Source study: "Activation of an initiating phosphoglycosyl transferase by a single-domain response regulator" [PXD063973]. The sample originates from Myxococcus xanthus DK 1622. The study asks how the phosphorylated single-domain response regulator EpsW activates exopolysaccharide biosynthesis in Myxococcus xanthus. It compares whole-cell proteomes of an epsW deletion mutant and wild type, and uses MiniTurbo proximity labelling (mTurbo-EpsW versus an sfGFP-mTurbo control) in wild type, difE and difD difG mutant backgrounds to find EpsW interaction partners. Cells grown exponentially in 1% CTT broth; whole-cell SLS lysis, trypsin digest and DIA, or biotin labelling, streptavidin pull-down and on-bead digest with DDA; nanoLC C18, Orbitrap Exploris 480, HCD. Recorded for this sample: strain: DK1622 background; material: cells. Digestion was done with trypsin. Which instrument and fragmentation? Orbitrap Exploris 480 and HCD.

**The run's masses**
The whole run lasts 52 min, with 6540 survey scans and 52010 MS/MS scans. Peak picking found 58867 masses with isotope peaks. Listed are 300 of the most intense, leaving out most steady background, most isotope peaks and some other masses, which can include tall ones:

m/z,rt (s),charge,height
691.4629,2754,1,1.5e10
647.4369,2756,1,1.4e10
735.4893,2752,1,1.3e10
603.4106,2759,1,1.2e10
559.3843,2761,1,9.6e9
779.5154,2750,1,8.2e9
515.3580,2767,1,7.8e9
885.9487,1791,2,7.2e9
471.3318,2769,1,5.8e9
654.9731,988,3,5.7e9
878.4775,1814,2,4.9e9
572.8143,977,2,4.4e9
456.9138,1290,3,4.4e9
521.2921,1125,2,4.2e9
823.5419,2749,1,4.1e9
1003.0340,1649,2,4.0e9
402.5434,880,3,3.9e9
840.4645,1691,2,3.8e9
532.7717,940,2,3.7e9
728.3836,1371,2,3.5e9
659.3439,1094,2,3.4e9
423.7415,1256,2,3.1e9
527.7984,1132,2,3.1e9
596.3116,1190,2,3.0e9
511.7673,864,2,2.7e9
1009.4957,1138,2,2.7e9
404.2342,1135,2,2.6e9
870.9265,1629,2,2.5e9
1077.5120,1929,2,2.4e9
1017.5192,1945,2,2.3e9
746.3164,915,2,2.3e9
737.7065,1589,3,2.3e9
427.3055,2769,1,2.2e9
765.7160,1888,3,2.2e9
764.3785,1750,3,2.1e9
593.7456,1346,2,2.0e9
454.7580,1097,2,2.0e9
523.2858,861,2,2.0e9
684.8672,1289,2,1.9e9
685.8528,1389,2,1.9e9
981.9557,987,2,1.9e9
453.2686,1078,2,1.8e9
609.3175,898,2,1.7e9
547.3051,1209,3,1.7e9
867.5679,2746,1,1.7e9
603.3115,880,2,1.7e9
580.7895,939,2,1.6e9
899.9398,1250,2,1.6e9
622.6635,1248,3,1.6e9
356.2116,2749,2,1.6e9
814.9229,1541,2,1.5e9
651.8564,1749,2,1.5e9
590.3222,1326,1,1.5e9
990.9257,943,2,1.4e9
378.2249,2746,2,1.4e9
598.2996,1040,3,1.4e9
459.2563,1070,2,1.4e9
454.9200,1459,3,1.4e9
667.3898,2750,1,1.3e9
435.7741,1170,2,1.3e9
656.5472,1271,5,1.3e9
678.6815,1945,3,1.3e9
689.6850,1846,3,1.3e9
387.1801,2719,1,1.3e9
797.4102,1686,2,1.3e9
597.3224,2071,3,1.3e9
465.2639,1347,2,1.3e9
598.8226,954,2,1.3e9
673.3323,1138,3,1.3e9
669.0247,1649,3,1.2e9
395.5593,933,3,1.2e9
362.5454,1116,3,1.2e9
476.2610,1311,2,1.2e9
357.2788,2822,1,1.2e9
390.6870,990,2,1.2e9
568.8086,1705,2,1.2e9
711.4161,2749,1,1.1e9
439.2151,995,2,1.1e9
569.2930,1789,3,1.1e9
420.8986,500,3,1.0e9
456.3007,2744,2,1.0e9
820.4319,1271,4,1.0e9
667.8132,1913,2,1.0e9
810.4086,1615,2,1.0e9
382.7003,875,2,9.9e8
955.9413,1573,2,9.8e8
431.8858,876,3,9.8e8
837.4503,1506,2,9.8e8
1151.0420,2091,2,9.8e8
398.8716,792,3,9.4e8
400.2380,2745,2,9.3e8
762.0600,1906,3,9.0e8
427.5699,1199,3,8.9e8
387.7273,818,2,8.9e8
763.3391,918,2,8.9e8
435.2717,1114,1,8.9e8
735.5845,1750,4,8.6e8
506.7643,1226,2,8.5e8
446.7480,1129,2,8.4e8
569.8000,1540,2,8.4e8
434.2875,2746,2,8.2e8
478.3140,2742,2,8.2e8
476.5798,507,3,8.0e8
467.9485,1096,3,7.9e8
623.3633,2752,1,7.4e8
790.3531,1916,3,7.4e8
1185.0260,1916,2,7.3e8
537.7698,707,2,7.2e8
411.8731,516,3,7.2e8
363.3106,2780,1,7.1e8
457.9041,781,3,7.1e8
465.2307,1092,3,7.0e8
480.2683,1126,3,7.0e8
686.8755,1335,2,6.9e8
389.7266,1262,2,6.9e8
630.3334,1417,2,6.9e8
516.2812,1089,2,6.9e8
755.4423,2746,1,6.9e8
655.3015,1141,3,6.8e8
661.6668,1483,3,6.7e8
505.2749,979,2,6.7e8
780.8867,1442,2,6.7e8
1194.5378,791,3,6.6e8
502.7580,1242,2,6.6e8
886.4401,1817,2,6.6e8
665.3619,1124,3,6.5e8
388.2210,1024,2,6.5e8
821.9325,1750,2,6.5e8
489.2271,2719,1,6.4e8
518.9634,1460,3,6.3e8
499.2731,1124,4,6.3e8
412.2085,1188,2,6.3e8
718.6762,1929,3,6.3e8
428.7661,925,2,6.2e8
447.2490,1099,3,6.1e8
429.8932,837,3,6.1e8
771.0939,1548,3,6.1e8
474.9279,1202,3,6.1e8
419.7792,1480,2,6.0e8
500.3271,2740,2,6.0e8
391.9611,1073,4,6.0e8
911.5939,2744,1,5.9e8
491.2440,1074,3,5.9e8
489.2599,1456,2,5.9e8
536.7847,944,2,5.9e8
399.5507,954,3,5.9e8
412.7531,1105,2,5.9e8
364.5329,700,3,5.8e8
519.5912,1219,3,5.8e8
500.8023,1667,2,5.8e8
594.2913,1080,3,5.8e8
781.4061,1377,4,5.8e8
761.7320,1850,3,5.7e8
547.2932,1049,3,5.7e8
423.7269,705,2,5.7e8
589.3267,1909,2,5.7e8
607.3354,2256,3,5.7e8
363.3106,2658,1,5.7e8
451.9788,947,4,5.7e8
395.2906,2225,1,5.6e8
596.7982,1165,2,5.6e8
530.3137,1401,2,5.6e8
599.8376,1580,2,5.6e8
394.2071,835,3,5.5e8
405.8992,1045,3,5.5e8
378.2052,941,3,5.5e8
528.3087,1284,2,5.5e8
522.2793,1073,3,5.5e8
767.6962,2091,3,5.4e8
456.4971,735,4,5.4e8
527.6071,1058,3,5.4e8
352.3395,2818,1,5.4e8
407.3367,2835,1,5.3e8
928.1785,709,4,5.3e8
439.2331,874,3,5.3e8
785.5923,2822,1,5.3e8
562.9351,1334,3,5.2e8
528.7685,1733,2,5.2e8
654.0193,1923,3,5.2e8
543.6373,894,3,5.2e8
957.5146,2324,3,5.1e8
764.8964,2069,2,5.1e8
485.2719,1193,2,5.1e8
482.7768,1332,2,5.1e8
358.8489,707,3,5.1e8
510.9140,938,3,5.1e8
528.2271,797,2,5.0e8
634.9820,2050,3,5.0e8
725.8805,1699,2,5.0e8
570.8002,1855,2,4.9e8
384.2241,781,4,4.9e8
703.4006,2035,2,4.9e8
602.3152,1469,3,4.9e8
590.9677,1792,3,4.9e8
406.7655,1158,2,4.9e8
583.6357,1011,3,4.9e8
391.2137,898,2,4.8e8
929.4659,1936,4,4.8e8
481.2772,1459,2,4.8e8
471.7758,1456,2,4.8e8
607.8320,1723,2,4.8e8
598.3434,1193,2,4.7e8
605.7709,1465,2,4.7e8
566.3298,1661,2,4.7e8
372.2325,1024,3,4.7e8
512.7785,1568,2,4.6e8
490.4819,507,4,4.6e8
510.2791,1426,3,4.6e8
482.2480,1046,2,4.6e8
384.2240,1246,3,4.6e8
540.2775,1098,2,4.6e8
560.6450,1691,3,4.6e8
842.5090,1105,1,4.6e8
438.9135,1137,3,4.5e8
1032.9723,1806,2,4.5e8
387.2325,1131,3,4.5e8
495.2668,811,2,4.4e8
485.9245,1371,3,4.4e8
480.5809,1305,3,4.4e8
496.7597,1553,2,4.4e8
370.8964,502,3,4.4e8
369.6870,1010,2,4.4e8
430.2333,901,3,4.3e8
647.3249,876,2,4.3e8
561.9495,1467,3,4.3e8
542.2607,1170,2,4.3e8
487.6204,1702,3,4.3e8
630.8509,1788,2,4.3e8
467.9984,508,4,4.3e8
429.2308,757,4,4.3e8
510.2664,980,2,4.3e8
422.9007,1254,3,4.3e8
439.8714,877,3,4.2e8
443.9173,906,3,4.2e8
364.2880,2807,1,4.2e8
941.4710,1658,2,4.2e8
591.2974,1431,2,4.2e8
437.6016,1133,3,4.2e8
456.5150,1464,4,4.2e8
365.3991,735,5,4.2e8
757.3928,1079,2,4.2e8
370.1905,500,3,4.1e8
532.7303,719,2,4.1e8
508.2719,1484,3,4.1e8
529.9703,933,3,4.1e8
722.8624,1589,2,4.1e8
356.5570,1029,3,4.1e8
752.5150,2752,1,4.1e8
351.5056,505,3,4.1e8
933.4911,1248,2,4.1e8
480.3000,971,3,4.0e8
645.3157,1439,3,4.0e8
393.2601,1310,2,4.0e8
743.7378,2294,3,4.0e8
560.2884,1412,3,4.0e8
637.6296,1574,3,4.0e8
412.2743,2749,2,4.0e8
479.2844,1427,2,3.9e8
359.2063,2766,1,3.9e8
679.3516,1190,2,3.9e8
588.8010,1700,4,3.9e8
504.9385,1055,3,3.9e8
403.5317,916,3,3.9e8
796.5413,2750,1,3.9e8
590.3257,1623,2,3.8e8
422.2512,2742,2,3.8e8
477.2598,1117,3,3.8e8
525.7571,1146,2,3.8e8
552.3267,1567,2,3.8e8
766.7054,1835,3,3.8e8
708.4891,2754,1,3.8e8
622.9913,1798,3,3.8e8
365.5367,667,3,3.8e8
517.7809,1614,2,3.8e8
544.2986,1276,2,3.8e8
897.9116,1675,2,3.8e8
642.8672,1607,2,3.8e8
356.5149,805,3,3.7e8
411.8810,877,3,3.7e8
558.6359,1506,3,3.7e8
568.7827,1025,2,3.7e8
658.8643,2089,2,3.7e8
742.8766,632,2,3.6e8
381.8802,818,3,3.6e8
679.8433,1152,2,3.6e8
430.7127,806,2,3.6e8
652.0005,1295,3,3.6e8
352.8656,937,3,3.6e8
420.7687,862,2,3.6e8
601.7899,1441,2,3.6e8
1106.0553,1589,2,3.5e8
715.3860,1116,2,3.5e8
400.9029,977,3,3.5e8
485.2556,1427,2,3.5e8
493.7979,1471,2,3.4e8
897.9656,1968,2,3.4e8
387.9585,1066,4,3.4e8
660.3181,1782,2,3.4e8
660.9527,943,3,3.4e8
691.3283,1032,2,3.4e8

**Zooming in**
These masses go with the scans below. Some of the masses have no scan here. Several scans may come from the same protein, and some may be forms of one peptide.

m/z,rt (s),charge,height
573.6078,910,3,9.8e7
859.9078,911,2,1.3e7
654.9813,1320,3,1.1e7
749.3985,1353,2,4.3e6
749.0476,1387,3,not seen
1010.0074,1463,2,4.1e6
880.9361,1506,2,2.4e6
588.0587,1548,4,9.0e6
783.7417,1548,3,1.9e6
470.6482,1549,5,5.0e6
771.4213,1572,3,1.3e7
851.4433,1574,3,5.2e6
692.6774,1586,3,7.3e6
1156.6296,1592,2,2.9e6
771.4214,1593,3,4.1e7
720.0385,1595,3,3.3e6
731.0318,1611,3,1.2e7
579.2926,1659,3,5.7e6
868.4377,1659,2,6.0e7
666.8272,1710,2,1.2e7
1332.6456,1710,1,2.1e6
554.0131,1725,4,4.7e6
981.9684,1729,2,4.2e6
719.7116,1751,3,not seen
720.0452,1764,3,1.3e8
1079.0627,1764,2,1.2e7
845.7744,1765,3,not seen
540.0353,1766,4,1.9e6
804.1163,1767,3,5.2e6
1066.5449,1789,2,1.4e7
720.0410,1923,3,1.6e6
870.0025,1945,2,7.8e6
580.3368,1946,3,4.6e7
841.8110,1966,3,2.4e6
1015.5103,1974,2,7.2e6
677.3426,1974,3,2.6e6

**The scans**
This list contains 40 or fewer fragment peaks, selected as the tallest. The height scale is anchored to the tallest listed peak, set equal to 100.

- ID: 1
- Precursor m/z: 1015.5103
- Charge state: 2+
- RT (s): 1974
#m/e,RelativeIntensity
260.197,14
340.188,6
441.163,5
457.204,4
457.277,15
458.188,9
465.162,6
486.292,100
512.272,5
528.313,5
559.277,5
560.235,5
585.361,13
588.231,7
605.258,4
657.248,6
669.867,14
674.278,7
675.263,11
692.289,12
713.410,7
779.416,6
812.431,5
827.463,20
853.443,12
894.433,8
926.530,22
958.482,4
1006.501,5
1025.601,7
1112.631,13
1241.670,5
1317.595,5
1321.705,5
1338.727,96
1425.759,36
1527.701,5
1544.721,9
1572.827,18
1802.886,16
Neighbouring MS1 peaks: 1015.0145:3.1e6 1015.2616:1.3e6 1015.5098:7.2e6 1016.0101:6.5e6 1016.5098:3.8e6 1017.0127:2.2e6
Matched peaks: {"y4": 486.29, "y12": 1338.73, "y13": 1425.76, "y8": 926.53, "y7": 827.46, "y14": 1572.83, "y16": 1802.89, "y12^2": 669.87, "y2": 260.20, "y10": 1112.63, "y5": 585.36, "b6": 692.29, "b6-NH3": 675.26, "b4": 458.19, "b14": 1544.72, "y9": 1025.60, "b5-NH3": 588.23, "b6-H2O": 674.28, "N(+0.98)DFS internal": 465.16, "PEL internal": 340.19, "b4-NH3": 441.16, "b14-NH3": 1527.70, "b12": 1317.60, "y11": 1241.67, "y12-NH3": 1321.71, "p-H2O^2": 1006.50, "PESVV internal": 512.27, "y17^2": 958.48, "b5": 605.26}
Best hit: NLN(+0.98)DFSPESVVNQVPELK (95%)
From: Type VI secretion system-associated protein (MXAN_4807, Q1D305)

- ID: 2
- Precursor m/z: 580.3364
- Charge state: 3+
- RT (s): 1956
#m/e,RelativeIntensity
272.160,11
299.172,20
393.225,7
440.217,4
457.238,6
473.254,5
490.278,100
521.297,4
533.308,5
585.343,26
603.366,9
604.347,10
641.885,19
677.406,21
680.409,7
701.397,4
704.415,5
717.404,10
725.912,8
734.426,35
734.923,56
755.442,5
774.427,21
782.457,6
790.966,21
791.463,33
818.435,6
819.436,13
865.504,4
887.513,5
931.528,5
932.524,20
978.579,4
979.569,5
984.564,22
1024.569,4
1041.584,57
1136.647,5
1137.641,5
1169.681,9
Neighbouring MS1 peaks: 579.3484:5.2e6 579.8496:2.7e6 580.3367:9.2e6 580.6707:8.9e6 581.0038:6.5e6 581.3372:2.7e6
Matched peaks: {"y4": 490.28, "y10": 1041.58, "y14^2 iso1": 734.92, "y14^2": 734.43, "y15^2 iso1": 791.46, "y11^2": 585.34, "y9": 984.56, "y7": 774.43, "y13^2": 677.41, "y15^2": 790.97, "ALN internal": 299.17, "y12^2": 641.89, "b3": 272.16, "y6": 717.40, "y11": 1169.68, "y5": 603.37, "y14-NH3^2": 725.91, "b7-H2O": 680.41, "y3": 393.23, "y15-NH3^2": 782.46, "b5": 457.24, "b12 iso1": 1137.64, "y8": 887.51, "b12": 1136.65, "b8": 755.44, "y4-NH3": 473.25, "y10^2": 521.30, "b5-NH3": 440.22}
Best hit: SALNALKGPLGNLPAFR (99%)
From: Type VI secretion system-associated protein (MXAN_4807, Q1D305)

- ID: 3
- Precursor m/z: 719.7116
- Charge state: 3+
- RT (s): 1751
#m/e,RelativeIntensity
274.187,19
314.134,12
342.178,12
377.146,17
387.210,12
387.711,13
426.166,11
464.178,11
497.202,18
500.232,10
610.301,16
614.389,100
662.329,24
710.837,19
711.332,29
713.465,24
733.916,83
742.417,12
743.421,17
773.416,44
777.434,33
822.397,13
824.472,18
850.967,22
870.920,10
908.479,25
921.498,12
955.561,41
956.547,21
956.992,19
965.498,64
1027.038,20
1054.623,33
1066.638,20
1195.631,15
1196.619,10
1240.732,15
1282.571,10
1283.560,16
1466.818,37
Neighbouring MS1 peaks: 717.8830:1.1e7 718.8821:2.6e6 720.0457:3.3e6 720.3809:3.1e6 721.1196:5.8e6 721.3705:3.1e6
Matched peaks: {"y5": 614.39, "y13^2": 733.92, "y17^2": 965.50, "y8": 955.56, "y13": 1466.82, "y14^2": 777.43, "y9": 1054.62, "y16^2": 908.48, "y6": 713.47, "y15^2": 850.97, "y17-NH3^2": 956.99, "NDF internal": 377.15, "y11": 1240.73, "SPE internal": 314.13, "b3": 342.18, "NDFS internal": 464.18}
Best hit: NLNDFSPESVVNQVPELKK (99%)
From: Type VI secretion system-associated protein (MXAN_4807, Q1D305)

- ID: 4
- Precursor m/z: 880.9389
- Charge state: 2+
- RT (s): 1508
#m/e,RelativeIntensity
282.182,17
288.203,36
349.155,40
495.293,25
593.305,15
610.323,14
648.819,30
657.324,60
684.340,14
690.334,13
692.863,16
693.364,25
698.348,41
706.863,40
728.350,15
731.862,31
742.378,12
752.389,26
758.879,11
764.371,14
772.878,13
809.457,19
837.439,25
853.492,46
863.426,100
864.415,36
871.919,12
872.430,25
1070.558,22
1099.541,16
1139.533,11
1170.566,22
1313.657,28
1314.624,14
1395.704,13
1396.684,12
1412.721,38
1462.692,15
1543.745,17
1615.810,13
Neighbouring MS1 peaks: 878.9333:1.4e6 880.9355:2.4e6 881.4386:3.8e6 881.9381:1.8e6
Matched peaks: {"b12^2": 657.32, "b13-NH3^2": 698.35, "b13^2": 706.86, "y3": 349.16, "b13": 1412.72, "b12-NH3^2": 648.82, "b12": 1313.66, "b5": 495.29, "p-NH3^2": 872.43, "b10": 1070.56, "b8": 809.46, "b3": 282.18, "b14": 1543.75, "b6-NH3": 593.31, "y13-NH3": 1462.69, "b6": 610.32, "b13-NH3": 1395.70, "p-H2O^2": 871.92}
Best hit: APINVDKANFNEVMAQ (99%)
From: Type VI secretion system-associated protein (MXAN_4807, Q1D305)

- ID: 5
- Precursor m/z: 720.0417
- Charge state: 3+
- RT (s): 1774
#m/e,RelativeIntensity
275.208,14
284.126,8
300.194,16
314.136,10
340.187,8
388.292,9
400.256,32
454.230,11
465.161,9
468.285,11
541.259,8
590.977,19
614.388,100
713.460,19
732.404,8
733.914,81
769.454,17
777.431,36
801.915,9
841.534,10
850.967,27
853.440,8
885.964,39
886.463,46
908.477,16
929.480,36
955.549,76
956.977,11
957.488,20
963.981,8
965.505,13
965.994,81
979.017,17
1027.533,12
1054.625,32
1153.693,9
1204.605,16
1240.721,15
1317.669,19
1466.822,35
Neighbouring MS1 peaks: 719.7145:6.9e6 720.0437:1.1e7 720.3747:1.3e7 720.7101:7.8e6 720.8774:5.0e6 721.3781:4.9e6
Compared with scan 3, this peptide measures about 0.99 Da heavier. Recurring here: that scan's y8, y9, y11, y13, y13^2, y14^2, y15^2 and y16^2. Moved by the same mass, divided by the ion's charge: that scan's y17^2 to 965.99.
Matched peaks: {"y5": 614.39, "y13^2": 733.91, "y17^2": 965.99, "y8": 955.55, "y14^2": 777.43, "y13": 1466.82, "y9": 1054.63, "y15^2": 850.97, "y6": 713.46, "y16^2": 908.48, "y11": 1240.72, "y2": 275.21, "PELK internal": 468.29, "QVPE internal": 454.23, "SPE internal": 314.14, "N(+0.98)DFS internal": 465.16, "y3": 388.29, "y10": 1153.69, "PEL internal": 340.19}
Best hit: NLN(+0.98)DFSPESVVNQVPELKK (65%); else NLNDFSPESVVNQVPELKK via the M+1 peak (25%); else N(+0.98)LNDFSPESVVNQVPELKK (10%)
From: Type VI secretion system-associated protein (MXAN_4807, Q1D305)

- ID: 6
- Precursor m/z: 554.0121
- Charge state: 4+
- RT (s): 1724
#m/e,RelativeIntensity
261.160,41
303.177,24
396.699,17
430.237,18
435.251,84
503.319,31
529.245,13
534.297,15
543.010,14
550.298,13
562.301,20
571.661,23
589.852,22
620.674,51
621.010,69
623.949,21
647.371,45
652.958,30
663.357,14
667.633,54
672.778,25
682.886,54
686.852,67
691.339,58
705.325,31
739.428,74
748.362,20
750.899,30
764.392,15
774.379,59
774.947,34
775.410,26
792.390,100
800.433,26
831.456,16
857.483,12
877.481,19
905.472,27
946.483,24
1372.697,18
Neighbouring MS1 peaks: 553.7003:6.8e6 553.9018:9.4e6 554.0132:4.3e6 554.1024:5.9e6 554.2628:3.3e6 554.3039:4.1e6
Matched peaks: {"y7^2": 435.25, "y12-H2O^2": 691.34, "y17^3": 667.63, "y18^3": 705.33, "y2": 303.18, "y16^3": 623.95, "y18^4": 529.25}
Best hit: VLMLGDFTGQEDARPLEQR with a calcium ion in place of two protons (+37.947 Da) (unlocalised) (25%)
From: Type VI secretion system-associated protein (MXAN_4807, Q1D305), if the peptide is right

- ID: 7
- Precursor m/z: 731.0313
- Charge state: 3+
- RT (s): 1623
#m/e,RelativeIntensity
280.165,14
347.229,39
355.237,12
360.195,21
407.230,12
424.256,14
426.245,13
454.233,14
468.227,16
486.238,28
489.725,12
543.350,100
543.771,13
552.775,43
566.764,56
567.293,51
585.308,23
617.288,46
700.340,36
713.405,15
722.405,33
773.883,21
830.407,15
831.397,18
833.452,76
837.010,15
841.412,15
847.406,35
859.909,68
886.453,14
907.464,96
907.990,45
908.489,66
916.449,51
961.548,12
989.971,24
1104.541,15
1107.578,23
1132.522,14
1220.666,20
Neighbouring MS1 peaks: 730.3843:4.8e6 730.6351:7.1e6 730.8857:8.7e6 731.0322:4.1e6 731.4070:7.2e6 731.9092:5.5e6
Matched peaks: {"y15^2": 859.91, "y16^2": 916.45, "y17^2": 989.97, "y13^2": 773.88, "b3": 360.20, "y14^2": 831.40, "y7-H2O^2": 426.25}
Best hit: VLM(+15.99)LGDFTGQEDARPLEQR (90%)
From: Type VI secretion system-associated protein (MXAN_4807, Q1D305)
Probable second peptide in the scan: ARQESQFKEPSALEGLWKPYQGGALK, 4+, precursor 730.38. Ions: b6 700.34, y8 833.45, b7 847.41, y9 961.55, b9 1104.54

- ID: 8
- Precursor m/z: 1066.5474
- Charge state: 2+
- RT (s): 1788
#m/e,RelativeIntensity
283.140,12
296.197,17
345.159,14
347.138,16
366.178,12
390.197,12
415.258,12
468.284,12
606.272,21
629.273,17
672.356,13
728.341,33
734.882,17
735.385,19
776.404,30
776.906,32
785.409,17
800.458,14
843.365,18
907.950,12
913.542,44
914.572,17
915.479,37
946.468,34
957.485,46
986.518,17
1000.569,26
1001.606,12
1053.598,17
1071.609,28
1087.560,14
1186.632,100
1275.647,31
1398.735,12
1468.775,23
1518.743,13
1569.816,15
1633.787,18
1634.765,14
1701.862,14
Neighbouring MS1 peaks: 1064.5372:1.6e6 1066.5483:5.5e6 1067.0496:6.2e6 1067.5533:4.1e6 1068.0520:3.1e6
Matched peaks: {"b12": 1186.63, "b19^2": 957.49, "b9": 913.54, "y9": 946.47, "b16-NH3^2": 776.91, "b16-H2O^2": 776.40, "b11": 1071.61, "b10": 1000.57, "b15": 1468.78, "b15^2 iso1": 735.39, "b15^2": 734.88, "b11-H2O": 1053.60, "b3-H2O": 296.20, "b16^2": 785.41, "PNATMN internal": 629.27, "TMN internal": 347.14, "b16": 1569.82, "MNV internal": 345.16, "b8": 800.46, "b7": 672.36, "b4": 415.26, "PNA internal": 283.14, "b5-H2O": 468.28, "b18^2": 907.95}
Best hit: VTLTAADKLSADPNATMNVSL (99%)
From: Type VI secretion system-associated protein (MXAN_4807, Q1D305)

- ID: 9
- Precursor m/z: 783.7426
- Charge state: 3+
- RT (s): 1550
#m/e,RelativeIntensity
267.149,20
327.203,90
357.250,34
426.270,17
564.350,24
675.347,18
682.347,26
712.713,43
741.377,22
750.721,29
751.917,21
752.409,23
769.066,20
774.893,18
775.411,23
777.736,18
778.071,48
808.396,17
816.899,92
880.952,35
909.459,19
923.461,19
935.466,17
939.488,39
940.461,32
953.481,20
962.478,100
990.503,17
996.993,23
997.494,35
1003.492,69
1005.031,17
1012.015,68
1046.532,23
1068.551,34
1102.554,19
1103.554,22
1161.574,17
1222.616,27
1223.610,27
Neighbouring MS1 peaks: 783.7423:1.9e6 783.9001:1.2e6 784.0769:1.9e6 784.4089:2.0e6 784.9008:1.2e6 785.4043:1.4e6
Matched peaks: {"y17^2": 962.48, "y15^2": 816.90, "b3": 327.20, "y18-NH3^2": 1003.49, "y18^2": 1012.02, "p-NH3^3": 778.07, "y16^2": 880.95, "b18^2 iso1": 997.49, "y19^2": 1068.55, "y3": 357.25, "b17^2": 940.46, "y20^3": 750.72, "b18^2": 996.99, "y9-H2O": 1103.55, "y17-H2O^2": 953.48, "p-H2O^3": 777.74, "b4": 426.27, "y15-NH3^2": 808.40}
Best hit: VNIVYKPATGNAQEQVELPLK with a calcium ion in place of two protons (+37.947 Da) (unlocalised) (40%)
From: Type VI secretion system-associated protein (MXAN_4807, Q1D305), if the peptide is right

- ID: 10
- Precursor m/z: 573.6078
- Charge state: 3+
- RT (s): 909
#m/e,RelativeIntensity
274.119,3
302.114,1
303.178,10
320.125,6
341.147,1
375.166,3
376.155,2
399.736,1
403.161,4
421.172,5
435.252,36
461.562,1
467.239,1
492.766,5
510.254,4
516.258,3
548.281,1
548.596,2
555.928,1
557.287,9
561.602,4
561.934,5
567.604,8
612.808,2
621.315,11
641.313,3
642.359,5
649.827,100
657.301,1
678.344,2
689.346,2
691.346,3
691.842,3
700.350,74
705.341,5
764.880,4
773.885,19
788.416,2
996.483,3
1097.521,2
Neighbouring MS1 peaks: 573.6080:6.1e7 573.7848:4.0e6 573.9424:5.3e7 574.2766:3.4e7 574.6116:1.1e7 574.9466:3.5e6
Matched peaks: {"y11^2": 649.83, "y12^2": 700.35, "y7^2": 435.25, "y13^2": 773.89, "y10^2": 621.32, "y2": 303.18, "y9^2": 557.29, "p-H2O^3": 567.60, "b3": 320.13, "y8^2": 492.77, "y5": 642.36, "b4": 421.17, "y13-H2O^2": 764.88, "b4-H2O": 403.16, "y12-NH3^2": 691.84, "y12-H2O^2": 691.35, "y11-NH3^2": 641.31, "y13^3": 516.26, "y10-NH3^2": 612.81, "b3-H2O": 302.11, "y6^2": 399.74, "y9-H2O^2": 548.28, "y12^3": 467.24}
Best hit: GDFTGQEDARPLEQR (99%)
From: Type VI secretion system-associated protein (MXAN_4807, Q1D305)

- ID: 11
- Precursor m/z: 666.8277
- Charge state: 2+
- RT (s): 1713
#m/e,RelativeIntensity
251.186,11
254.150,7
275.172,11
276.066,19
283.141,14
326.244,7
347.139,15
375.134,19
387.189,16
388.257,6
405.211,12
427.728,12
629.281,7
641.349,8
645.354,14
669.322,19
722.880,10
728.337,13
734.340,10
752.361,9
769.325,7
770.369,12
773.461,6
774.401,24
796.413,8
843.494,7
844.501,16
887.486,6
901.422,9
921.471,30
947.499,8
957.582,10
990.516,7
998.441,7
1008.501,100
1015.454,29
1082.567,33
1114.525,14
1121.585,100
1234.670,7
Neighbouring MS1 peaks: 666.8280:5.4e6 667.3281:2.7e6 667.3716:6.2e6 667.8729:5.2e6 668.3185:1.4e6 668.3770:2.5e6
Compared with scan 8, this peptide measures about 799.44 Da lighter. Moved by the same mass: scan 8's b12 to 387.19 (b4 here), b15 to 669.32 (b7 here), b16 to 770.37 (b8 here).
Matched peaks: {"b10": 1015.45, "b7": 669.32, "b4": 387.19, "b11": 1114.53, "b8": 770.37, "b8-H2O": 752.36, "b3-H2O": 254.15}
Best hit: LSADPNATMNVSL (99%)
From: Type VI secretion system-associated protein (MXAN_4807, Q1D305)

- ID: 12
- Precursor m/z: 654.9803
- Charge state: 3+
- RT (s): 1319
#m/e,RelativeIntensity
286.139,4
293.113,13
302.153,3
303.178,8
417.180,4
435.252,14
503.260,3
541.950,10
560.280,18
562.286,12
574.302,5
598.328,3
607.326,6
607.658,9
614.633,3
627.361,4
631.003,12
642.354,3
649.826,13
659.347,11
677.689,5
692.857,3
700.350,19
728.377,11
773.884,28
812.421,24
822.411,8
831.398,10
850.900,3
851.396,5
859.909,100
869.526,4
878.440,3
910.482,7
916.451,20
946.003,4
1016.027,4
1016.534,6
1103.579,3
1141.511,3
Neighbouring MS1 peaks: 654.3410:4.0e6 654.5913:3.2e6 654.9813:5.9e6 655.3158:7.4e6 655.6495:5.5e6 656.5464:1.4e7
Compared with scan 10, the neutral mass is about 244.12 Da heavier. The peaks in common include that scan's y2, y5, y7^2, y11^2, y12^2 and y13^2.
Matched peaks: {"y15^2": 859.91, "y13^2": 773.88, "y16^2": 916.45, "y12^2": 700.35, "y7^2": 435.25, "y11^2": 649.83, "y14^2": 831.40, "y2": 303.18, "y15-NH3^2": 851.40, "b4": 417.18, "LGD internal": 286.14, "y15-H2O^2": 850.90, "y5": 642.35, "b3": 302.15}
Best hit: MLGDFTGQEDARPLEQR (99%)
From: Type VI secretion system-associated protein (MXAN_4807, Q1D305)

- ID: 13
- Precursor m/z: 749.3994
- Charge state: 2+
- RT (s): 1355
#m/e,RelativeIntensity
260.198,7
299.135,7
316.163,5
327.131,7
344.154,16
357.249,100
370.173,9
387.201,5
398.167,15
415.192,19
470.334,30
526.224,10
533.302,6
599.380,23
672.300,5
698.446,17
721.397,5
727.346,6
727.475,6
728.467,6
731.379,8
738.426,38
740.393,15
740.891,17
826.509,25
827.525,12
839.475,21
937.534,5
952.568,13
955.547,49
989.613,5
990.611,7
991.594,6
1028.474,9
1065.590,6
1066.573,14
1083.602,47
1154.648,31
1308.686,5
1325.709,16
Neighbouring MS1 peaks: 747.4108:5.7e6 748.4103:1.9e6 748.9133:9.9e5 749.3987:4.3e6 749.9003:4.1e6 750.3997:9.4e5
Matched peaks: {"y3": 357.25, "y8": 955.55, "y9": 1083.60, "y10": 1154.65, "y4": 470.33, "y7": 826.51, "y5": 599.38, "b5": 415.19, "p-NH3^2": 740.89, "y6": 698.45, "b4": 344.15, "y12": 1325.71, "b5-NH3": 398.17, "p-H2O^2": 740.39, "y9-NH3": 1066.57, "b6-NH3": 526.22, "b10": 1028.47, "b4-NH3": 327.13, "y2": 260.20, "y9-H2O^2": 533.30, "y9-H2O": 1065.59, "a4": 316.16, "b7": 672.30, "y8-H2O": 937.53, "y12-NH3": 1308.69, "a5": 387.20}
Best hit: ATGNAQEQVELPLK (99%)
From: Type VI secretion system-associated protein (MXAN_4807, Q1D305)

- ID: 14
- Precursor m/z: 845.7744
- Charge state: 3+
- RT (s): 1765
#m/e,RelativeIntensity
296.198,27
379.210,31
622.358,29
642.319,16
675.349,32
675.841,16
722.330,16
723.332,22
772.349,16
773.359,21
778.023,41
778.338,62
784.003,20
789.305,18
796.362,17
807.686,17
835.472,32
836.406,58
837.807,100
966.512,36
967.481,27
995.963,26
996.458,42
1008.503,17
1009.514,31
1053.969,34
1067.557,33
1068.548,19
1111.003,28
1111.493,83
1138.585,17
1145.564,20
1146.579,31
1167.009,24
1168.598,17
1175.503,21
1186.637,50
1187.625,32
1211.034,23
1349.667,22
Matched peaks: {"b12": 1186.64, "y8": 966.51, "y9": 1067.56, "y7": 835.47, "y12^2": 675.35, "y5": 622.36, "b3-H2O": 296.20, "y10": 1138.59}
Best hit: VTLTAADKLSADPNATMNVSLQFK (90%)
From: Type VI secretion system-associated protein (MXAN_4807, Q1D305)

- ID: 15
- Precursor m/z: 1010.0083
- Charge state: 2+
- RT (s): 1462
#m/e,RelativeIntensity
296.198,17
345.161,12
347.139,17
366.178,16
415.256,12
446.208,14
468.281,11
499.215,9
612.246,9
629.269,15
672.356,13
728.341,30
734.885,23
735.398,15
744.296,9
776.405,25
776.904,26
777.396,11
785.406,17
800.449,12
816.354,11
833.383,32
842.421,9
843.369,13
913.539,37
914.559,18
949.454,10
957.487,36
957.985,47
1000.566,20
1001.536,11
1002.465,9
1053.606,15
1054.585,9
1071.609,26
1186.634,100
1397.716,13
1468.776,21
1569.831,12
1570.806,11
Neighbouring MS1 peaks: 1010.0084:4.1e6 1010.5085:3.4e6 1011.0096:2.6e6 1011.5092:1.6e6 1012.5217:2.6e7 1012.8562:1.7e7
Relative to scan 8, this peptide measures about 113.08 Da lighter. Shared peaks include scan 8's b10, b11, b12, b15, b15^2, b16, b16^2 and b19^2. Moved by the same mass: scan 8's y9 to 833.38 (y8 here).
Matched peaks: {"b12": 1186.63, "b19^2 iso1": 957.99, "b9": 913.54, "b19^2": 957.49, "y8": 833.38, "b16-NH3^2": 776.90, "b11": 1071.61, "b16-H2O^2": 776.41, "b15^2": 734.89, "b15": 1468.78, "b10": 1000.57, "b3-H2O": 296.20, "TMN internal": 347.14, "b16^2": 785.41, "PNATMN internal": 629.27, "b11-H2O": 1053.61, "TMNV internal": 446.21, "b14": 1397.72, "b7": 672.36, "b4": 415.26, "MNV internal": 345.16, "b8": 800.45, "b16": 1569.83, "b5-H2O": 468.28, "y8-NH3": 816.35, "b11-NH3": 1054.59, "b17-NH3^2": 842.42}
Best hit: VTLTAADKLSADPNATMNVS (99%)
From: Type VI secretion system-associated protein (MXAN_4807, Q1D305)

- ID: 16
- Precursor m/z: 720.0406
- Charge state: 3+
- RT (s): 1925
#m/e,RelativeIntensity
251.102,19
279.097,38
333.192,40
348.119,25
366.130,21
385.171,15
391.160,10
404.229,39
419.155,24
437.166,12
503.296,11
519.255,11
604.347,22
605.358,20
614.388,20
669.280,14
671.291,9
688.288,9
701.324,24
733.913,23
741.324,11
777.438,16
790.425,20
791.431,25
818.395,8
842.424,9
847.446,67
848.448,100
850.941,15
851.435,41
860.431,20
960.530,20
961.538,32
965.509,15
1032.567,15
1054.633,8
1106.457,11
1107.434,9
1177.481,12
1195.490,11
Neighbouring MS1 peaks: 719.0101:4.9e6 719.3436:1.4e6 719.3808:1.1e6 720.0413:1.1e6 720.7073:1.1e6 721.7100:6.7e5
Against scan 3, this peptide measures about 0.99 Da heavier. The peaks in common include that scan's y5, y9, y13^2, y14^2 and y17^2.
Matched peaks: {"y13^2": 733.91, "y5": 614.39, "y14^2": 777.44, "y17^2": 965.51, "y9": 1054.63}
Best hit: N(+0.98)LNDFSPESVVNQVPELKK (65%); else NLNDFSPESVVNQVPELKK via the M+1 peak (10%); else NLN(+0.98)DFSPESVVNQVPELKK (5%)
From: Type VI secretion system-associated protein (MXAN_4807, Q1D305), if the peptide is right

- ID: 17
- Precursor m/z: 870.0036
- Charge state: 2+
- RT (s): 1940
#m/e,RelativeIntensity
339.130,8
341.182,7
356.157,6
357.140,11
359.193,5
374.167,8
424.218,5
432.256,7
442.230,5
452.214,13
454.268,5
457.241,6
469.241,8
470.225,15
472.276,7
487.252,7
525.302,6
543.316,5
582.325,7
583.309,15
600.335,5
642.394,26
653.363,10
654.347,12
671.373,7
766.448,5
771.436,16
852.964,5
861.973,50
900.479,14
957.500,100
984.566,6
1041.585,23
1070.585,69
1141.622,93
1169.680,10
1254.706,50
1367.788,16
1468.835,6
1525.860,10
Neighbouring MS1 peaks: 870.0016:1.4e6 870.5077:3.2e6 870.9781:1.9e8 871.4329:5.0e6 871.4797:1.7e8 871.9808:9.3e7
The same neutral mass as scan 2, at another charge and at about the same time. The peaks in common include that scan's b5, y9, y10 and y11.
Matched peaks: {"y10": 1041.59, "y11": 1169.68, "y9": 984.57, "b5": 457.24}
Best hit: SALNALKGPLGNLPAFR (90%)
From: Type VI secretion system-associated protein (MXAN_4807, Q1D305)
Probable second peptide in the scan: QSGTLLALGEEPIGSLR, 2+, precursor 870.98. Ions: b4 374.17, y4 432.26, b5 487.25, b6 600.34, y6 642.39, b7 671.37, y7 771.44, y8 900.48, y9 957.50, y10 1070.59, y11 1141.62, y12 1254.71, y13 1367.79, y14 1468.84, y15 1525.86

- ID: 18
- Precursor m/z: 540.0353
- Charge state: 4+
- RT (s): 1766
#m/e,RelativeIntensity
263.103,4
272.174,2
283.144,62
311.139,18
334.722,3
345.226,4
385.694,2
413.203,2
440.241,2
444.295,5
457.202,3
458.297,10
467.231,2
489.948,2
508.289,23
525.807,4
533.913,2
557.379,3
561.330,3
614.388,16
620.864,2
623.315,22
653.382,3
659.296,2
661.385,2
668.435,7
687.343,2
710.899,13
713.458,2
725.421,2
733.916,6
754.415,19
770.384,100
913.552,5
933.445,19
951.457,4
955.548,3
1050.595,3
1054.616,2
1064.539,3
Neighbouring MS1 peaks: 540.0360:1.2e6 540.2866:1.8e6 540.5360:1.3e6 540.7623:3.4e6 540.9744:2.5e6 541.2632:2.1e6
The same neutral mass as scan 3, at another charge and at about the same time. Shared peaks include scan 3's y5, y6, y8, y9 and y13^2.
Matched peaks: {"y5": 614.39, "y13^2": 733.92, "b4": 457.20, "y8": 955.55, "y11^2": 620.86, "y6": 713.46, "y9": 1054.62}
Best hit: NLNDFSPESVVNQVPELKK (90%)
From: Type VI secretion system-associated protein (MXAN_4807, Q1D305)
Probable second peptide in the scan: FYFDYGLR, 2+, precursor 540.76. Ions: b2 311.14, y3 345.23, y4 508.29, y5 623.32, y6 770.38, y7 933.45

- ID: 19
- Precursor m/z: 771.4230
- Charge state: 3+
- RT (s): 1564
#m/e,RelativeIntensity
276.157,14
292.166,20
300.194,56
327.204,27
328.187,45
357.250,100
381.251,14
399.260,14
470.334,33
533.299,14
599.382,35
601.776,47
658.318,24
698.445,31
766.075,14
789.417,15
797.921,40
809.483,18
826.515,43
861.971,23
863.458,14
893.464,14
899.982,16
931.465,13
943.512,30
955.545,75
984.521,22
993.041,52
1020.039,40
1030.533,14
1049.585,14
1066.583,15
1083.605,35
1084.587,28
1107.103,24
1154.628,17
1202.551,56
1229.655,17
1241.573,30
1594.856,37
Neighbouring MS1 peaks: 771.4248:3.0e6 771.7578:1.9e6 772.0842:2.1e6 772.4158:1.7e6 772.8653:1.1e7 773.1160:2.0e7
Against scan 13, the neutral mass is about 814.46 Da heavier. Recurring here: scan 13's y3, y4, y5, y6, y7, y8, y9 and y10. Shifted by that mass: scan 13's b5 to 1229.66 (b12 here).
Matched peaks: {"y3": 357.25, "y8": 955.55, "y5^2": 300.19, "y18^2": 993.04, "b3": 328.19, "y7": 826.52, "y15^2": 797.92, "y15": 1594.86, "y9": 1083.61, "y5": 599.38, "y4": 470.33, "y6": 698.45, "y17^2": 943.51, "y20^2": 1107.10, "y16^2": 861.97, "y18-NH3^2": 984.52, "YK internal": 292.17, "y7-NH3": 809.48, "y10": 1154.63, "b12": 1229.66, "y9-NH3": 1066.58, "y15-NH3^2": 789.42, "y9-H2O^2": 533.30, "y19^2": 1049.59}
Best hit: VN(+0.98)IVYKPATGNAQEQVELPLK (98%)
From: Type VI secretion system-associated protein (MXAN_4807, Q1D305)

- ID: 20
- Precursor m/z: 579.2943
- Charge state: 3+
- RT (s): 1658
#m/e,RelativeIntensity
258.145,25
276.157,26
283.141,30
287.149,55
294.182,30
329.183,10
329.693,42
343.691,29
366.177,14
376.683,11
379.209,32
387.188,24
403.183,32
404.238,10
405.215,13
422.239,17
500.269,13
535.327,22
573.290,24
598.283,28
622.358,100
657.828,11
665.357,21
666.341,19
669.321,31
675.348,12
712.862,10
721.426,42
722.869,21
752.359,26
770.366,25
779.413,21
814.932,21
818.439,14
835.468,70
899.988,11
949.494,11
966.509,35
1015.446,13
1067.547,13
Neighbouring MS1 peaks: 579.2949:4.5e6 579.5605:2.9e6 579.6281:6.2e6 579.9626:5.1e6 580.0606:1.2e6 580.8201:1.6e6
Relative to scan 11, this peptide measures about 403.22 Da heavier. The peaks in common include that scan's b4, b7, b8 and b10.
Matched peaks: {"y5": 622.36, "y7": 835.47, "y6": 721.43, "y8": 966.51, "b7": 669.32, "y2": 294.18, "PNA internal": 283.14, "b6": 598.28, "b8-H2O": 752.36, "b8": 770.37, "b4": 387.19, "p-H2O^3": 573.29, "y4": 535.33, "y12-H2O^2": 666.34, "y3": 422.24, "y7-NH3": 818.44, "y9": 1067.55, "y3-NH3": 405.22, "b10": 1015.45, "y12^2": 675.35, "y8-NH3": 949.49, "SLQ internal": 329.18}
Best hit: LSADPNATMNVSLQFK (99%)
From: Type VI secretion system-associated protein (MXAN_4807, Q1D305)

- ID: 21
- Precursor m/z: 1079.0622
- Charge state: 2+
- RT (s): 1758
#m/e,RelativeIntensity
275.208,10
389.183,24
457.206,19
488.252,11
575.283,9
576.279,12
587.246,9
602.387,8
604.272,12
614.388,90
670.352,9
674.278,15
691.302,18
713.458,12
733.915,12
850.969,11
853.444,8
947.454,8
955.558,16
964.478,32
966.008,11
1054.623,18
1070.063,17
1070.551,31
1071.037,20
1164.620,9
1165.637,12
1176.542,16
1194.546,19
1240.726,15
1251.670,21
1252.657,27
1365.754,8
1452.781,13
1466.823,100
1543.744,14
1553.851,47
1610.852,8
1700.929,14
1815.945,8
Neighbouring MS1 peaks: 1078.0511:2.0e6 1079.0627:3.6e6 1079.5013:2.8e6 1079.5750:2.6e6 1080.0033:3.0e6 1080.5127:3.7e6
Same neutral mass as scan 18, at another charge and at about the same time. Recurring here: that scan's b4, y5, y6, y8, y9 and y13^2.
Matched peaks: {"y13": 1466.82, "y5": 614.39, "y14": 1553.85, "p-NH3^2": 1070.55, "b4": 457.21, "b6": 691.30, "y9": 1054.62, "p-H2O^2": 1070.06, "y8": 955.56, "b6-NH3": 674.28, "y11": 1240.73, "y15": 1700.93, "b14": 1543.74, "y6": 713.46, "a5": 576.28, "b5": 604.27, "y13^2": 733.92, "y15^2": 850.97, "y2": 275.21, "b5-NH3": 587.25, "y16": 1815.95}
Best hit: NLNDFSPESVVNQVPELKK (99%)
From: Type VI secretion system-associated protein (MXAN_4807, Q1D305)

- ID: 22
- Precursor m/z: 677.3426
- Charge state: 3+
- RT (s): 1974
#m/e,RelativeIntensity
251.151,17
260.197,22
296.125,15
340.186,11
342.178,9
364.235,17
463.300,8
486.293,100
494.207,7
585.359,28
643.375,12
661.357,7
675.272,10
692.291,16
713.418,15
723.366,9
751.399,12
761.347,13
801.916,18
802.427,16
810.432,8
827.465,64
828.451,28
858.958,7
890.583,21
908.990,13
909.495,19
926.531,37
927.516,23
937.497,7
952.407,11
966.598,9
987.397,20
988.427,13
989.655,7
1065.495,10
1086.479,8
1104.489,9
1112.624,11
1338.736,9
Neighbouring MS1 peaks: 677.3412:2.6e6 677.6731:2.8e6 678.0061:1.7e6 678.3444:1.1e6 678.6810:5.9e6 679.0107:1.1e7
Matched peaks: {"y4": 486.29, "y7": 827.47, "y8": 926.53, "y5": 585.36, "y2": 260.20, "b9-H2O": 987.40, "y8-NH3": 909.50, "b6": 692.29, "y6": 713.42, "PEL internal": 340.19, "y10": 1112.62, "b6-NH3": 675.27, "y12": 1338.74, "VNQ internal": 342.18, "b10": 1104.49, "b10-H2O": 1086.48, "y7-NH3": 810.43, "y12-NH3^2": 661.36}
Best hit: N(+0.98)LNDFSPESVVNQVPELK (40%); else NLN(+0.98)DFSPESVVNQVPELK (30%)
These differ only in where the modification sits.
From: Type VI secretion system-associated protein (MXAN_4807, Q1D305), if the peptide is right

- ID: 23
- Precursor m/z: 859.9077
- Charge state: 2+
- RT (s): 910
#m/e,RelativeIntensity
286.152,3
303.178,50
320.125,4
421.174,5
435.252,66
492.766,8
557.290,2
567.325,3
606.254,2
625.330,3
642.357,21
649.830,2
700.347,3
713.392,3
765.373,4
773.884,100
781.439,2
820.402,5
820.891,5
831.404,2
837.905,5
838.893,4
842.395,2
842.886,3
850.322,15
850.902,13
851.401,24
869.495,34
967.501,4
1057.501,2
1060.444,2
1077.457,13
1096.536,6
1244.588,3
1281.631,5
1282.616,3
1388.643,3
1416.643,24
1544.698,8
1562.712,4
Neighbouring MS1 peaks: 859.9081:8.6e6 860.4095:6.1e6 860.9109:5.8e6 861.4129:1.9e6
Same neutral mass as scan 10, in a different charge state and at about the same time. The peaks in common include scan 10's y2, y5, y7^2, y8^2, y9^2, y11^2, y12^2 and y13^2.
Matched peaks: {"y13^2": 773.88, "y7^2": 435.25, "y2": 303.18, "y7": 869.50, "b13": 1416.64, "p-NH3^2": 851.40, "y5": 642.36, "b8": 850.32, "p-H2O^2": 850.90, "b10": 1077.46, "b14": 1544.70, "y8^2": 492.77, "y9-NH3": 1096.54, "b4": 421.17, "y11-NH3": 1281.63, "b3": 320.13, "y8-NH3": 967.50, "y13-NH3^2": 765.37, "y2-NH3": 286.15, "a13": 1388.64, "y12^2": 700.35, "y5-NH3": 625.33, "y6-NH3": 781.44, "y11^2": 649.83, "b10-NH3": 1060.44, "y14^2": 831.40, "y9^2": 557.29, "b6": 606.25}
Best hit: GDFTGQEDARPLEQR (99%)
From: Type VI secretion system-associated protein (MXAN_4807, Q1D305)

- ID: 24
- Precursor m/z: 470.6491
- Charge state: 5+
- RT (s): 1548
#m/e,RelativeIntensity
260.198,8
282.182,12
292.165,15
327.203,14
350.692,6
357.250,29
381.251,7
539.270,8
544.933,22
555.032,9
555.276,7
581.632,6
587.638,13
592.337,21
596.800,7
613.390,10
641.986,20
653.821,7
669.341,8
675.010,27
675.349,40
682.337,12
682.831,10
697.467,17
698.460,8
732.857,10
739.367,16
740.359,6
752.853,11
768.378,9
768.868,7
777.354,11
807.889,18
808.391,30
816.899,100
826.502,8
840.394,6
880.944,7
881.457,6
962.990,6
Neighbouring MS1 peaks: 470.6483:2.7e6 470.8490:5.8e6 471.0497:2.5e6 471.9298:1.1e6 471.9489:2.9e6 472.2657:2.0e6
Against scan 13, this peptide measures about 851.42 Da heavier. The peaks in common include that scan's y2, y3 and y7.
Matched peaks: {"y15^2": 816.90, "y18^3 iso1": 675.35, "y15-NH3^2": 808.39, "y3": 357.25, "y18^3": 675.01, "y17^3": 641.99, "y15-H2O^2": 807.89, "YK internal": 292.17, "b3": 327.20, "y16^3": 587.64, "y12^2": 682.34, "y13^2": 732.86, "y14^2": 768.38, "y7": 826.50, "y2": 260.20, "y16^2": 880.94, "y10^2": 596.80, "y11^2": 653.82}
Best hit: VNIVYKPATGNAQEQVELPLK + a calcium ion in place of two protons (+37.947 Da) (site open) (90%)
From: Type VI secretion system-associated protein (MXAN_4807, Q1D305)

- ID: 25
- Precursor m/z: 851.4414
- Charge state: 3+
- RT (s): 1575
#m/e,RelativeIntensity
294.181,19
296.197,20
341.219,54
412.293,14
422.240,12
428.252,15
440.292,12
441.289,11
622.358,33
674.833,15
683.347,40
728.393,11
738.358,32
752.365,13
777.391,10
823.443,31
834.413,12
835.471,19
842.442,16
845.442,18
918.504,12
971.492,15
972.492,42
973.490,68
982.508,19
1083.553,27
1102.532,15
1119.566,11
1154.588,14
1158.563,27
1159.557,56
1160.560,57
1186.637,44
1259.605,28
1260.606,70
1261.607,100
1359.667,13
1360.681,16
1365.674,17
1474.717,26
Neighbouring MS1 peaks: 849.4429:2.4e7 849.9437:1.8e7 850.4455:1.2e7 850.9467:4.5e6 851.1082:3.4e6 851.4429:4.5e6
Matched peaks: {"b12": 1186.64, "y12^2": 683.35, "y5": 622.36, "y9": 1083.55, "b3-H2O": 296.20, "y8": 982.51, "y2": 294.18, "y7": 835.47, "p-NH3^3": 845.44, "y12": 1365.67, "y12-NH3^2": 674.83, "ADKL internal": 428.25, "y10": 1154.59, "y3": 422.24, "y8-CH4SO": 918.50, "y21^2": 1119.57}
Best hit: VTLTAADKLSADPNATM(+15.99)NVSLQFK via the M+1 peak (90%)
From: Type VI secretion system-associated protein (MXAN_4807, Q1D305)

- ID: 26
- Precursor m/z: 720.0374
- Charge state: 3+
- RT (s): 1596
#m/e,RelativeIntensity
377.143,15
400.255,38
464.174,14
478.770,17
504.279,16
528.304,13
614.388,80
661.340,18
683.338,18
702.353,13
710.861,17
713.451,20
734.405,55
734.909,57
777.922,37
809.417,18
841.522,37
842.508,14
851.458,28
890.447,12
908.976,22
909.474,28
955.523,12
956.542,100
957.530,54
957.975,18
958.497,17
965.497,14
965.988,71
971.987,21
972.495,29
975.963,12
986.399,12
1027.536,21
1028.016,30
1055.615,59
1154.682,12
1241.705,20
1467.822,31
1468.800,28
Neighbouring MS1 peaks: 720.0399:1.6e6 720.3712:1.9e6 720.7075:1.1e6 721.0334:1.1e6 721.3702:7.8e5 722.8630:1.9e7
Against scan 3, this peptide measures about 0.98 Da heavier. The peaks in common include scan 3's y5 and y6. Moved by the same mass, divided by the ion's charge: that scan's y8 to 956.54, y9 to 1055.62, y11 to 1241.71, y13 to 1467.82, y13^2 to 734.41.
Matched peaks: {"y8": 956.54, "y5": 614.39, "y17^2": 965.99, "y9": 1055.62, "y13^2 iso1": 734.91, "y13^2": 734.41, "y14^2": 777.92, "y7": 841.52, "y13": 1467.82, "y15^2": 851.46, "y16^2 iso1": 909.47, "y16^2": 908.98, "y6": 713.45, "y11": 1241.71, "y8^2": 478.77, "NDFS internal": 464.17, "y9^2": 528.30, "y10": 1154.68}
Best hit: NLNDFSPESVVN(+0.98)QVPELKK (90%); else NLNDFSPESVVNQ(+0.98)VPELKK (5%)
These differ only in where the modification sits.
From: Type VI secretion system-associated protein (MXAN_4807, Q1D305)

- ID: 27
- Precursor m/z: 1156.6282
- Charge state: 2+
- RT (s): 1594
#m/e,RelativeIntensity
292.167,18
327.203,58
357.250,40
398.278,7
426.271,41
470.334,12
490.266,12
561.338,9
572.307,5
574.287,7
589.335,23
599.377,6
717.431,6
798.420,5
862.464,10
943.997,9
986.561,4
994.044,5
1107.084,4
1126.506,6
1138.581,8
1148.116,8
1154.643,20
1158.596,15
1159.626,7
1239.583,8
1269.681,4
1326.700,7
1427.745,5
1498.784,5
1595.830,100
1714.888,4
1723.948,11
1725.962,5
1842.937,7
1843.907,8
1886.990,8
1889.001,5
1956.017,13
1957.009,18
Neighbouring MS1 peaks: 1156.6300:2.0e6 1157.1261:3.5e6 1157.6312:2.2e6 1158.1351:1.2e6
The same neutral mass as scan 19, at another charge and at about the same time. A modification may sit on another residue here, which would move the fragments between the two sites. The peaks in common include that scan's y3, y4, y5, y10 and y20^2.
Matched peaks: {"y15": 1595.83, "b3": 327.20, "b4": 426.27, "y3": 357.25, "b5": 589.34, "y10": 1154.64, "YK internal": 292.17, "b18 iso1": 1957.01, "b18": 1956.02, "NIVY internal": 490.27, "y4": 470.33, "y16^2": 862.46, "a5": 561.34, "y17^2": 944.00, "y17": 1886.99, "p-NH3^2": 1148.12, "y12": 1326.70, "a4": 398.28, "b17": 1842.94, "y5": 599.38, "b6": 717.43, "y15^2": 798.42, "b5-NH3": 572.31, "y13": 1427.75, "y14": 1498.78, "y11": 1269.68, "b9": 986.56, "y20^2": 1107.08}
Best hit: VNIVYKPATGN(+0.98)AQEQVELPLK (98%)
From: Type VI secretion system-associated protein (MXAN_4807, Q1D305)

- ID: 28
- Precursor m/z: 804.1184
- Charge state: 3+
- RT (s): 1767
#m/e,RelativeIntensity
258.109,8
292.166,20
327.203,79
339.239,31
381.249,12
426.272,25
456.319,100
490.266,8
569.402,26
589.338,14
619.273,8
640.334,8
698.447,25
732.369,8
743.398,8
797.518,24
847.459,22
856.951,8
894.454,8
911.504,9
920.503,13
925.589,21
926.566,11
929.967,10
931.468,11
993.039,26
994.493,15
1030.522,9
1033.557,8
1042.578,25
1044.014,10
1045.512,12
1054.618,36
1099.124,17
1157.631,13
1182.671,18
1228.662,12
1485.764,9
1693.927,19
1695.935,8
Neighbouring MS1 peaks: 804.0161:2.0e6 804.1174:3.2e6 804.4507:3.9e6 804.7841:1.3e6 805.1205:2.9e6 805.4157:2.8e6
Compared with scan 24, this peptide measures about 61.12 Da heavier. Shared peaks include scan 24's b3. Shifted by that mass, divided by the ion's charge: scan 24's y15^2 to 847.46 (y16^2 here), y16^2 to 911.50 (y17^2 here).
Matched peaks: {"y4": 456.32, "b3": 327.20, "y9": 1054.62, "PLK internal": 339.24, "y18^2": 993.04, "y5": 569.40, "y19^2": 1042.58, "b4": 426.27, "y6": 698.45, "y7": 797.52, "y16^2": 847.46, "y8": 925.59, "YK internal": 292.17, "y16": 1693.93, "y10": 1182.67, "y20^2": 1099.12, "b5": 589.34, "b11": 1157.63, "b12": 1228.66, "y17^2": 911.50, "b14": 1485.76, "QE internal": 258.11, "y19-H2O^2": 1033.56, "NIVY internal": 490.27, "b16^2": 856.95, "b14^2": 743.40}
Best hit: VNIVYKPATGNAQEQVELPLKV (99%)
From: Type VI secretion system-associated protein (MXAN_4807, Q1D305)

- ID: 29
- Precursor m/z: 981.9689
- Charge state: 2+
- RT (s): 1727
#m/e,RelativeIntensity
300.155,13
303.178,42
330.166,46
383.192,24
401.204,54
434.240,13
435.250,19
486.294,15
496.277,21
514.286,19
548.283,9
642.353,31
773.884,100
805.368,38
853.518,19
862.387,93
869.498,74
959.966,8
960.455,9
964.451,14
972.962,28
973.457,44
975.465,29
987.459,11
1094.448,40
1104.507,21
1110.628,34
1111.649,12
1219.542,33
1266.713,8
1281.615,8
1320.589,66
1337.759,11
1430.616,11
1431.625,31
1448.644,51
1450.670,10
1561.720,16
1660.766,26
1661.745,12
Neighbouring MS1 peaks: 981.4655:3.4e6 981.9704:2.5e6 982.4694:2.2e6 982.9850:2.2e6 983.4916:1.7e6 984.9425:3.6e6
Same neutral mass as scan 12, at another charge, but 7 min later. Recurring here: that scan's y2, y5 and y13^2.
Matched peaks: {"y13^2": 773.88, "y7": 869.50, "p-NH3^2": 973.46, "y2": 303.18, "b10": 1094.45, "y5": 642.35, "p-H2O^2": 972.96, "b15": 1660.77, "y9-H2O^2": 548.28, "y11-NH3": 1281.62}
Best hit: MLGDFTGQEDARPLEQR (85%)
From: Type VI secretion system-associated protein (MXAN_4807, Q1D305)

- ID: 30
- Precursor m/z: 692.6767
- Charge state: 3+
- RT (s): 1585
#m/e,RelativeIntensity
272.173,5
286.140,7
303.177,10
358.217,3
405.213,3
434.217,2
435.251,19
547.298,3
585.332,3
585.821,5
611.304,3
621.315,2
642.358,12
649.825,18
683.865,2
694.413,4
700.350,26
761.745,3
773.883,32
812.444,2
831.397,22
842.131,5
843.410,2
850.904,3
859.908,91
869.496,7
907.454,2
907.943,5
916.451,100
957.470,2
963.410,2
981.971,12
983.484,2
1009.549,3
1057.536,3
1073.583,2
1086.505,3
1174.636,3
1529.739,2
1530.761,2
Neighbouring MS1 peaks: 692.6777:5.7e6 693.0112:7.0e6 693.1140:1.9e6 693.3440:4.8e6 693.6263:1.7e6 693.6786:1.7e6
Against scan 29, this peptide measures about 113.09 Da heavier. Recurring here: scan 29's y2, y5, y7 and y13^2.
Matched peaks: {"y16^2": 916.45, "y15^2": 859.91, "y13^2": 773.88, "y12^2": 700.35, "y14^2": 831.40, "y7^2": 435.25, "y11^2": 649.83, "y17^2": 981.97, "y5": 642.36, "y2": 303.18, "y7": 869.50, "LGD internal": 286.14, "y16-NH3^2": 907.94, "y15-H2O^2": 850.90, "y16^3": 611.30, "b3": 358.22, "y13-NH3": 1529.74, "y16-H2O^2": 907.45, "y10^2": 621.32}
Best hit: LMLGDFTGQEDARPLEQR (99%)
From: Type VI secretion system-associated protein (MXAN_4807, Q1D305)

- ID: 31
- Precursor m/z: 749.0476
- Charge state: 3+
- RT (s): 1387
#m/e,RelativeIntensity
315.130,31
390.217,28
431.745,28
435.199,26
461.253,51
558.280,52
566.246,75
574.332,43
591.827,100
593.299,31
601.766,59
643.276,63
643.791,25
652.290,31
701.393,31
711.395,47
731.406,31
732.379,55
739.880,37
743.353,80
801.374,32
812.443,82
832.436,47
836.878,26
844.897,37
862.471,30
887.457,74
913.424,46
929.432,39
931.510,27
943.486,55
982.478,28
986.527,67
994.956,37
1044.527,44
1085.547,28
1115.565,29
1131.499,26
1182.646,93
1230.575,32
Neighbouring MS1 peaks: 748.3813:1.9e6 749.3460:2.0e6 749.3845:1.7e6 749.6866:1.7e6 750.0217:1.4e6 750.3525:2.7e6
Matched peaks: {"y7": 832.44, "y6": 701.39, "b11^2": 593.30, "y17^2": 982.48, "y8": 931.51}
Best hit: APIN(+0.98)VDKANFNEVMAQQNLK (30%); else APINVDKANFN(+0.98)EVMAQQNLK (30%); else APINVDKAN(+0.98)FNEVMAQQNLK (25%)
These differ only in where the modification sits.
From: Type VI secretion system-associated protein (MXAN_4807, Q1D305)

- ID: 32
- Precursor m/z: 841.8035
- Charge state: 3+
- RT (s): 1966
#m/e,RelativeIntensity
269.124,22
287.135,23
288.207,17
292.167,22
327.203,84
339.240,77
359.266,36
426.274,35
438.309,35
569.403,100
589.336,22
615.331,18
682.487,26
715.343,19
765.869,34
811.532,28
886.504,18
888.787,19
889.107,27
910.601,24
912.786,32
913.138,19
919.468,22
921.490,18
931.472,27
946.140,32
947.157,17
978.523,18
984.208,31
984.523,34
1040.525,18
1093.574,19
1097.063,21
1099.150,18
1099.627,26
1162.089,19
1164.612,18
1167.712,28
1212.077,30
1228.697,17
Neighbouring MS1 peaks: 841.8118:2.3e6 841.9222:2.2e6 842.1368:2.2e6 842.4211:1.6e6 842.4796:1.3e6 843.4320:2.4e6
Against scan 28, this peptide measures about 113.06 Da heavier. Shared peaks include that scan's b3, b4 and b5.
Matched peaks: {"y5": 569.40, "b3": 327.20, "PLK internal": 339.24, "y3": 359.27, "PLKV internal": 438.31, "b4": 426.27, "y10": 1167.71, "y7": 811.53, "y6": 682.49, "y8": 910.60, "b5": 589.34}
Best hit: VNIVYKPATGNAQEQVELPLKVL (90%)
From: Type VI secretion system-associated protein (MXAN_4807, Q1D305)

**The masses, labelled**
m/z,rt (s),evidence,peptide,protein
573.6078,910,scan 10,GDFTGQEDARPLEQR,Type VI secretion system-associated protein (Q1D305)
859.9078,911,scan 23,GDFTGQEDARPLEQR,Type VI secretion system-associated protein (Q1D305)
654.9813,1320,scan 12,MLGDFTGQEDARPLEQR,Type VI secretion system-associated protein (Q1D305)
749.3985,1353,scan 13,ATGNAQEQVELPLK,Type VI secretion system-associated protein (Q1D305)
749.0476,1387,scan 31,APIN(+0.98)VDKANFNEVMAQQNLK (site uncertain),Type VI secretion system-associated protein (Q1D305)
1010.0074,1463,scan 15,VTLTAADKLSADPNATMNVS,Type VI secretion system-associated protein (Q1D305)
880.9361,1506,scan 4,APINVDKANFNEVMAQ,Type VI secretion system-associated protein (Q1D305)
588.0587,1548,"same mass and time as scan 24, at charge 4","VNIVYKPATGNAQEQVELPLK plus a calcium ion in place of two protons (+37.947 Da), site not determined",Type VI secretion system-associated protein (Q1D305)
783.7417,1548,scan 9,VNIVYKPATGNAQEQVELPLK with a calcium ion in place of two protons (+37.947 Da) (unlocalised) (only a guess),"Type VI secretion system-associated protein (Q1D305), if the peptide is right"
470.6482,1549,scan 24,"VNIVYKPATGNAQEQVELPLK plus a calcium ion in place of two protons (+37.947 Da), site not determined",Type VI secretion system-associated protein (Q1D305)
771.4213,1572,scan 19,VN(+0.98)IVYKPATGNAQEQVELPLK,Type VI secretion system-associated protein (Q1D305)
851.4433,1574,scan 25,VTLTAADKLSADPNATM(+15.99)NVSLQFK via the M+1 peak,Type VI secretion system-associated protein (Q1D305)
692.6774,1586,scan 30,LMLGDFTGQEDARPLEQR,Type VI secretion system-associated protein (Q1D305)
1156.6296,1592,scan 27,VNIVYKPATGN(+0.98)AQEQVELPLK,Type VI secretion system-associated protein (Q1D305)
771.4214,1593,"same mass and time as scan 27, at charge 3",VNIVYKPATGN(+0.98)AQEQVELPLK,Type VI secretion system-associated protein (Q1D305)
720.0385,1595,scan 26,NLNDFSPESVVN(+0.98)QVPELKK (site uncertain),Type VI secretion system-associated protein (Q1D305)
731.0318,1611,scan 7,VLM(+15.99)LGDFTGQEDARPLEQR,Type VI secretion system-associated protein (Q1D305)
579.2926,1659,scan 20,LSADPNATMNVSLQFK,Type VI secretion system-associated protein (Q1D305)
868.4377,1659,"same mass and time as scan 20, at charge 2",LSADPNATMNVSLQFK,Type VI secretion system-associated protein (Q1D305)
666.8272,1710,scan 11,LSADPNATMNVSL,Type VI secretion system-associated protein (Q1D305)
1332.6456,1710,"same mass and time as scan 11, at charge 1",LSADPNATMNVSL,Type VI secretion system-associated protein (Q1D305)
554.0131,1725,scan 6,VLMLGDFTGQEDARPLEQR with a calcium ion in place of two protons (+37.947 Da); the site is not settled (only a guess),"Type VI secretion system-associated protein (Q1D305), if the peptide is right"
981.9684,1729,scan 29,MLGDFTGQEDARPLEQR,Type VI secretion system-associated protein (Q1D305)
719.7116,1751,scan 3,NLNDFSPESVVNQVPELKK,Type VI secretion system-associated protein (Q1D305)
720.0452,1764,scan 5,NLN(+0.98)DFSPESVVNQVPELKK (modification uncertain),Type VI secretion system-associated protein (Q1D305)
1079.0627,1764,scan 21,NLNDFSPESVVNQVPELKK,Type VI secretion system-associated protein (Q1D305)
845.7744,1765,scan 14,VTLTAADKLSADPNATMNVSLQFK,Type VI secretion system-associated protein (Q1D305)
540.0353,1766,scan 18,NLNDFSPESVVNQVPELKK,Type VI secretion system-associated protein (Q1D305)
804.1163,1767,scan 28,VNIVYKPATGNAQEQVELPLKV,Type VI secretion system-associated protein (Q1D305)
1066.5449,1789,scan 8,VTLTAADKLSADPNATMNVSL,Type VI secretion system-associated protein (Q1D305)
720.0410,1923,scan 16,N(+0.98)LNDFSPESVVNQVPELKK (uncertain),"Type VI secretion system-associated protein (Q1D305), if the peptide is right"
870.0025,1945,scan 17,SALNALKGPLGNLPAFR,Type VI secretion system-associated protein (Q1D305)
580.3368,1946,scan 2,SALNALKGPLGNLPAFR,Type VI secretion system-associated protein (Q1D305)
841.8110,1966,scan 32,VNIVYKPATGNAQEQVELPLKVL,Type VI secretion system-associated protein (Q1D305)
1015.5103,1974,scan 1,NLN(+0.98)DFSPESVVNQVPELK,Type VI secretion system-associated protein (Q1D305)
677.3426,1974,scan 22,N(+0.98)LNDFSPESVVNQVPELK (only a guess),"Type VI secretion system-associated protein (Q1D305), if the peptide is right"

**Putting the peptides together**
- Scans 1, 2, 3, 4, 5, 7, 8, 10, 11, 12, 13, 14, 15, 17, 18, 19, 20, 21, 23, 24, 25, 26, 27, 28, 29, 30, 31 and 32: 18 peptides of Type VI secretion system-associated protein (MXAN_4807, Q1D305). These scans cover residues 13-115 and 121-137 of its 164 residues. Scans 6, 9, 16 and 22 may belong here too.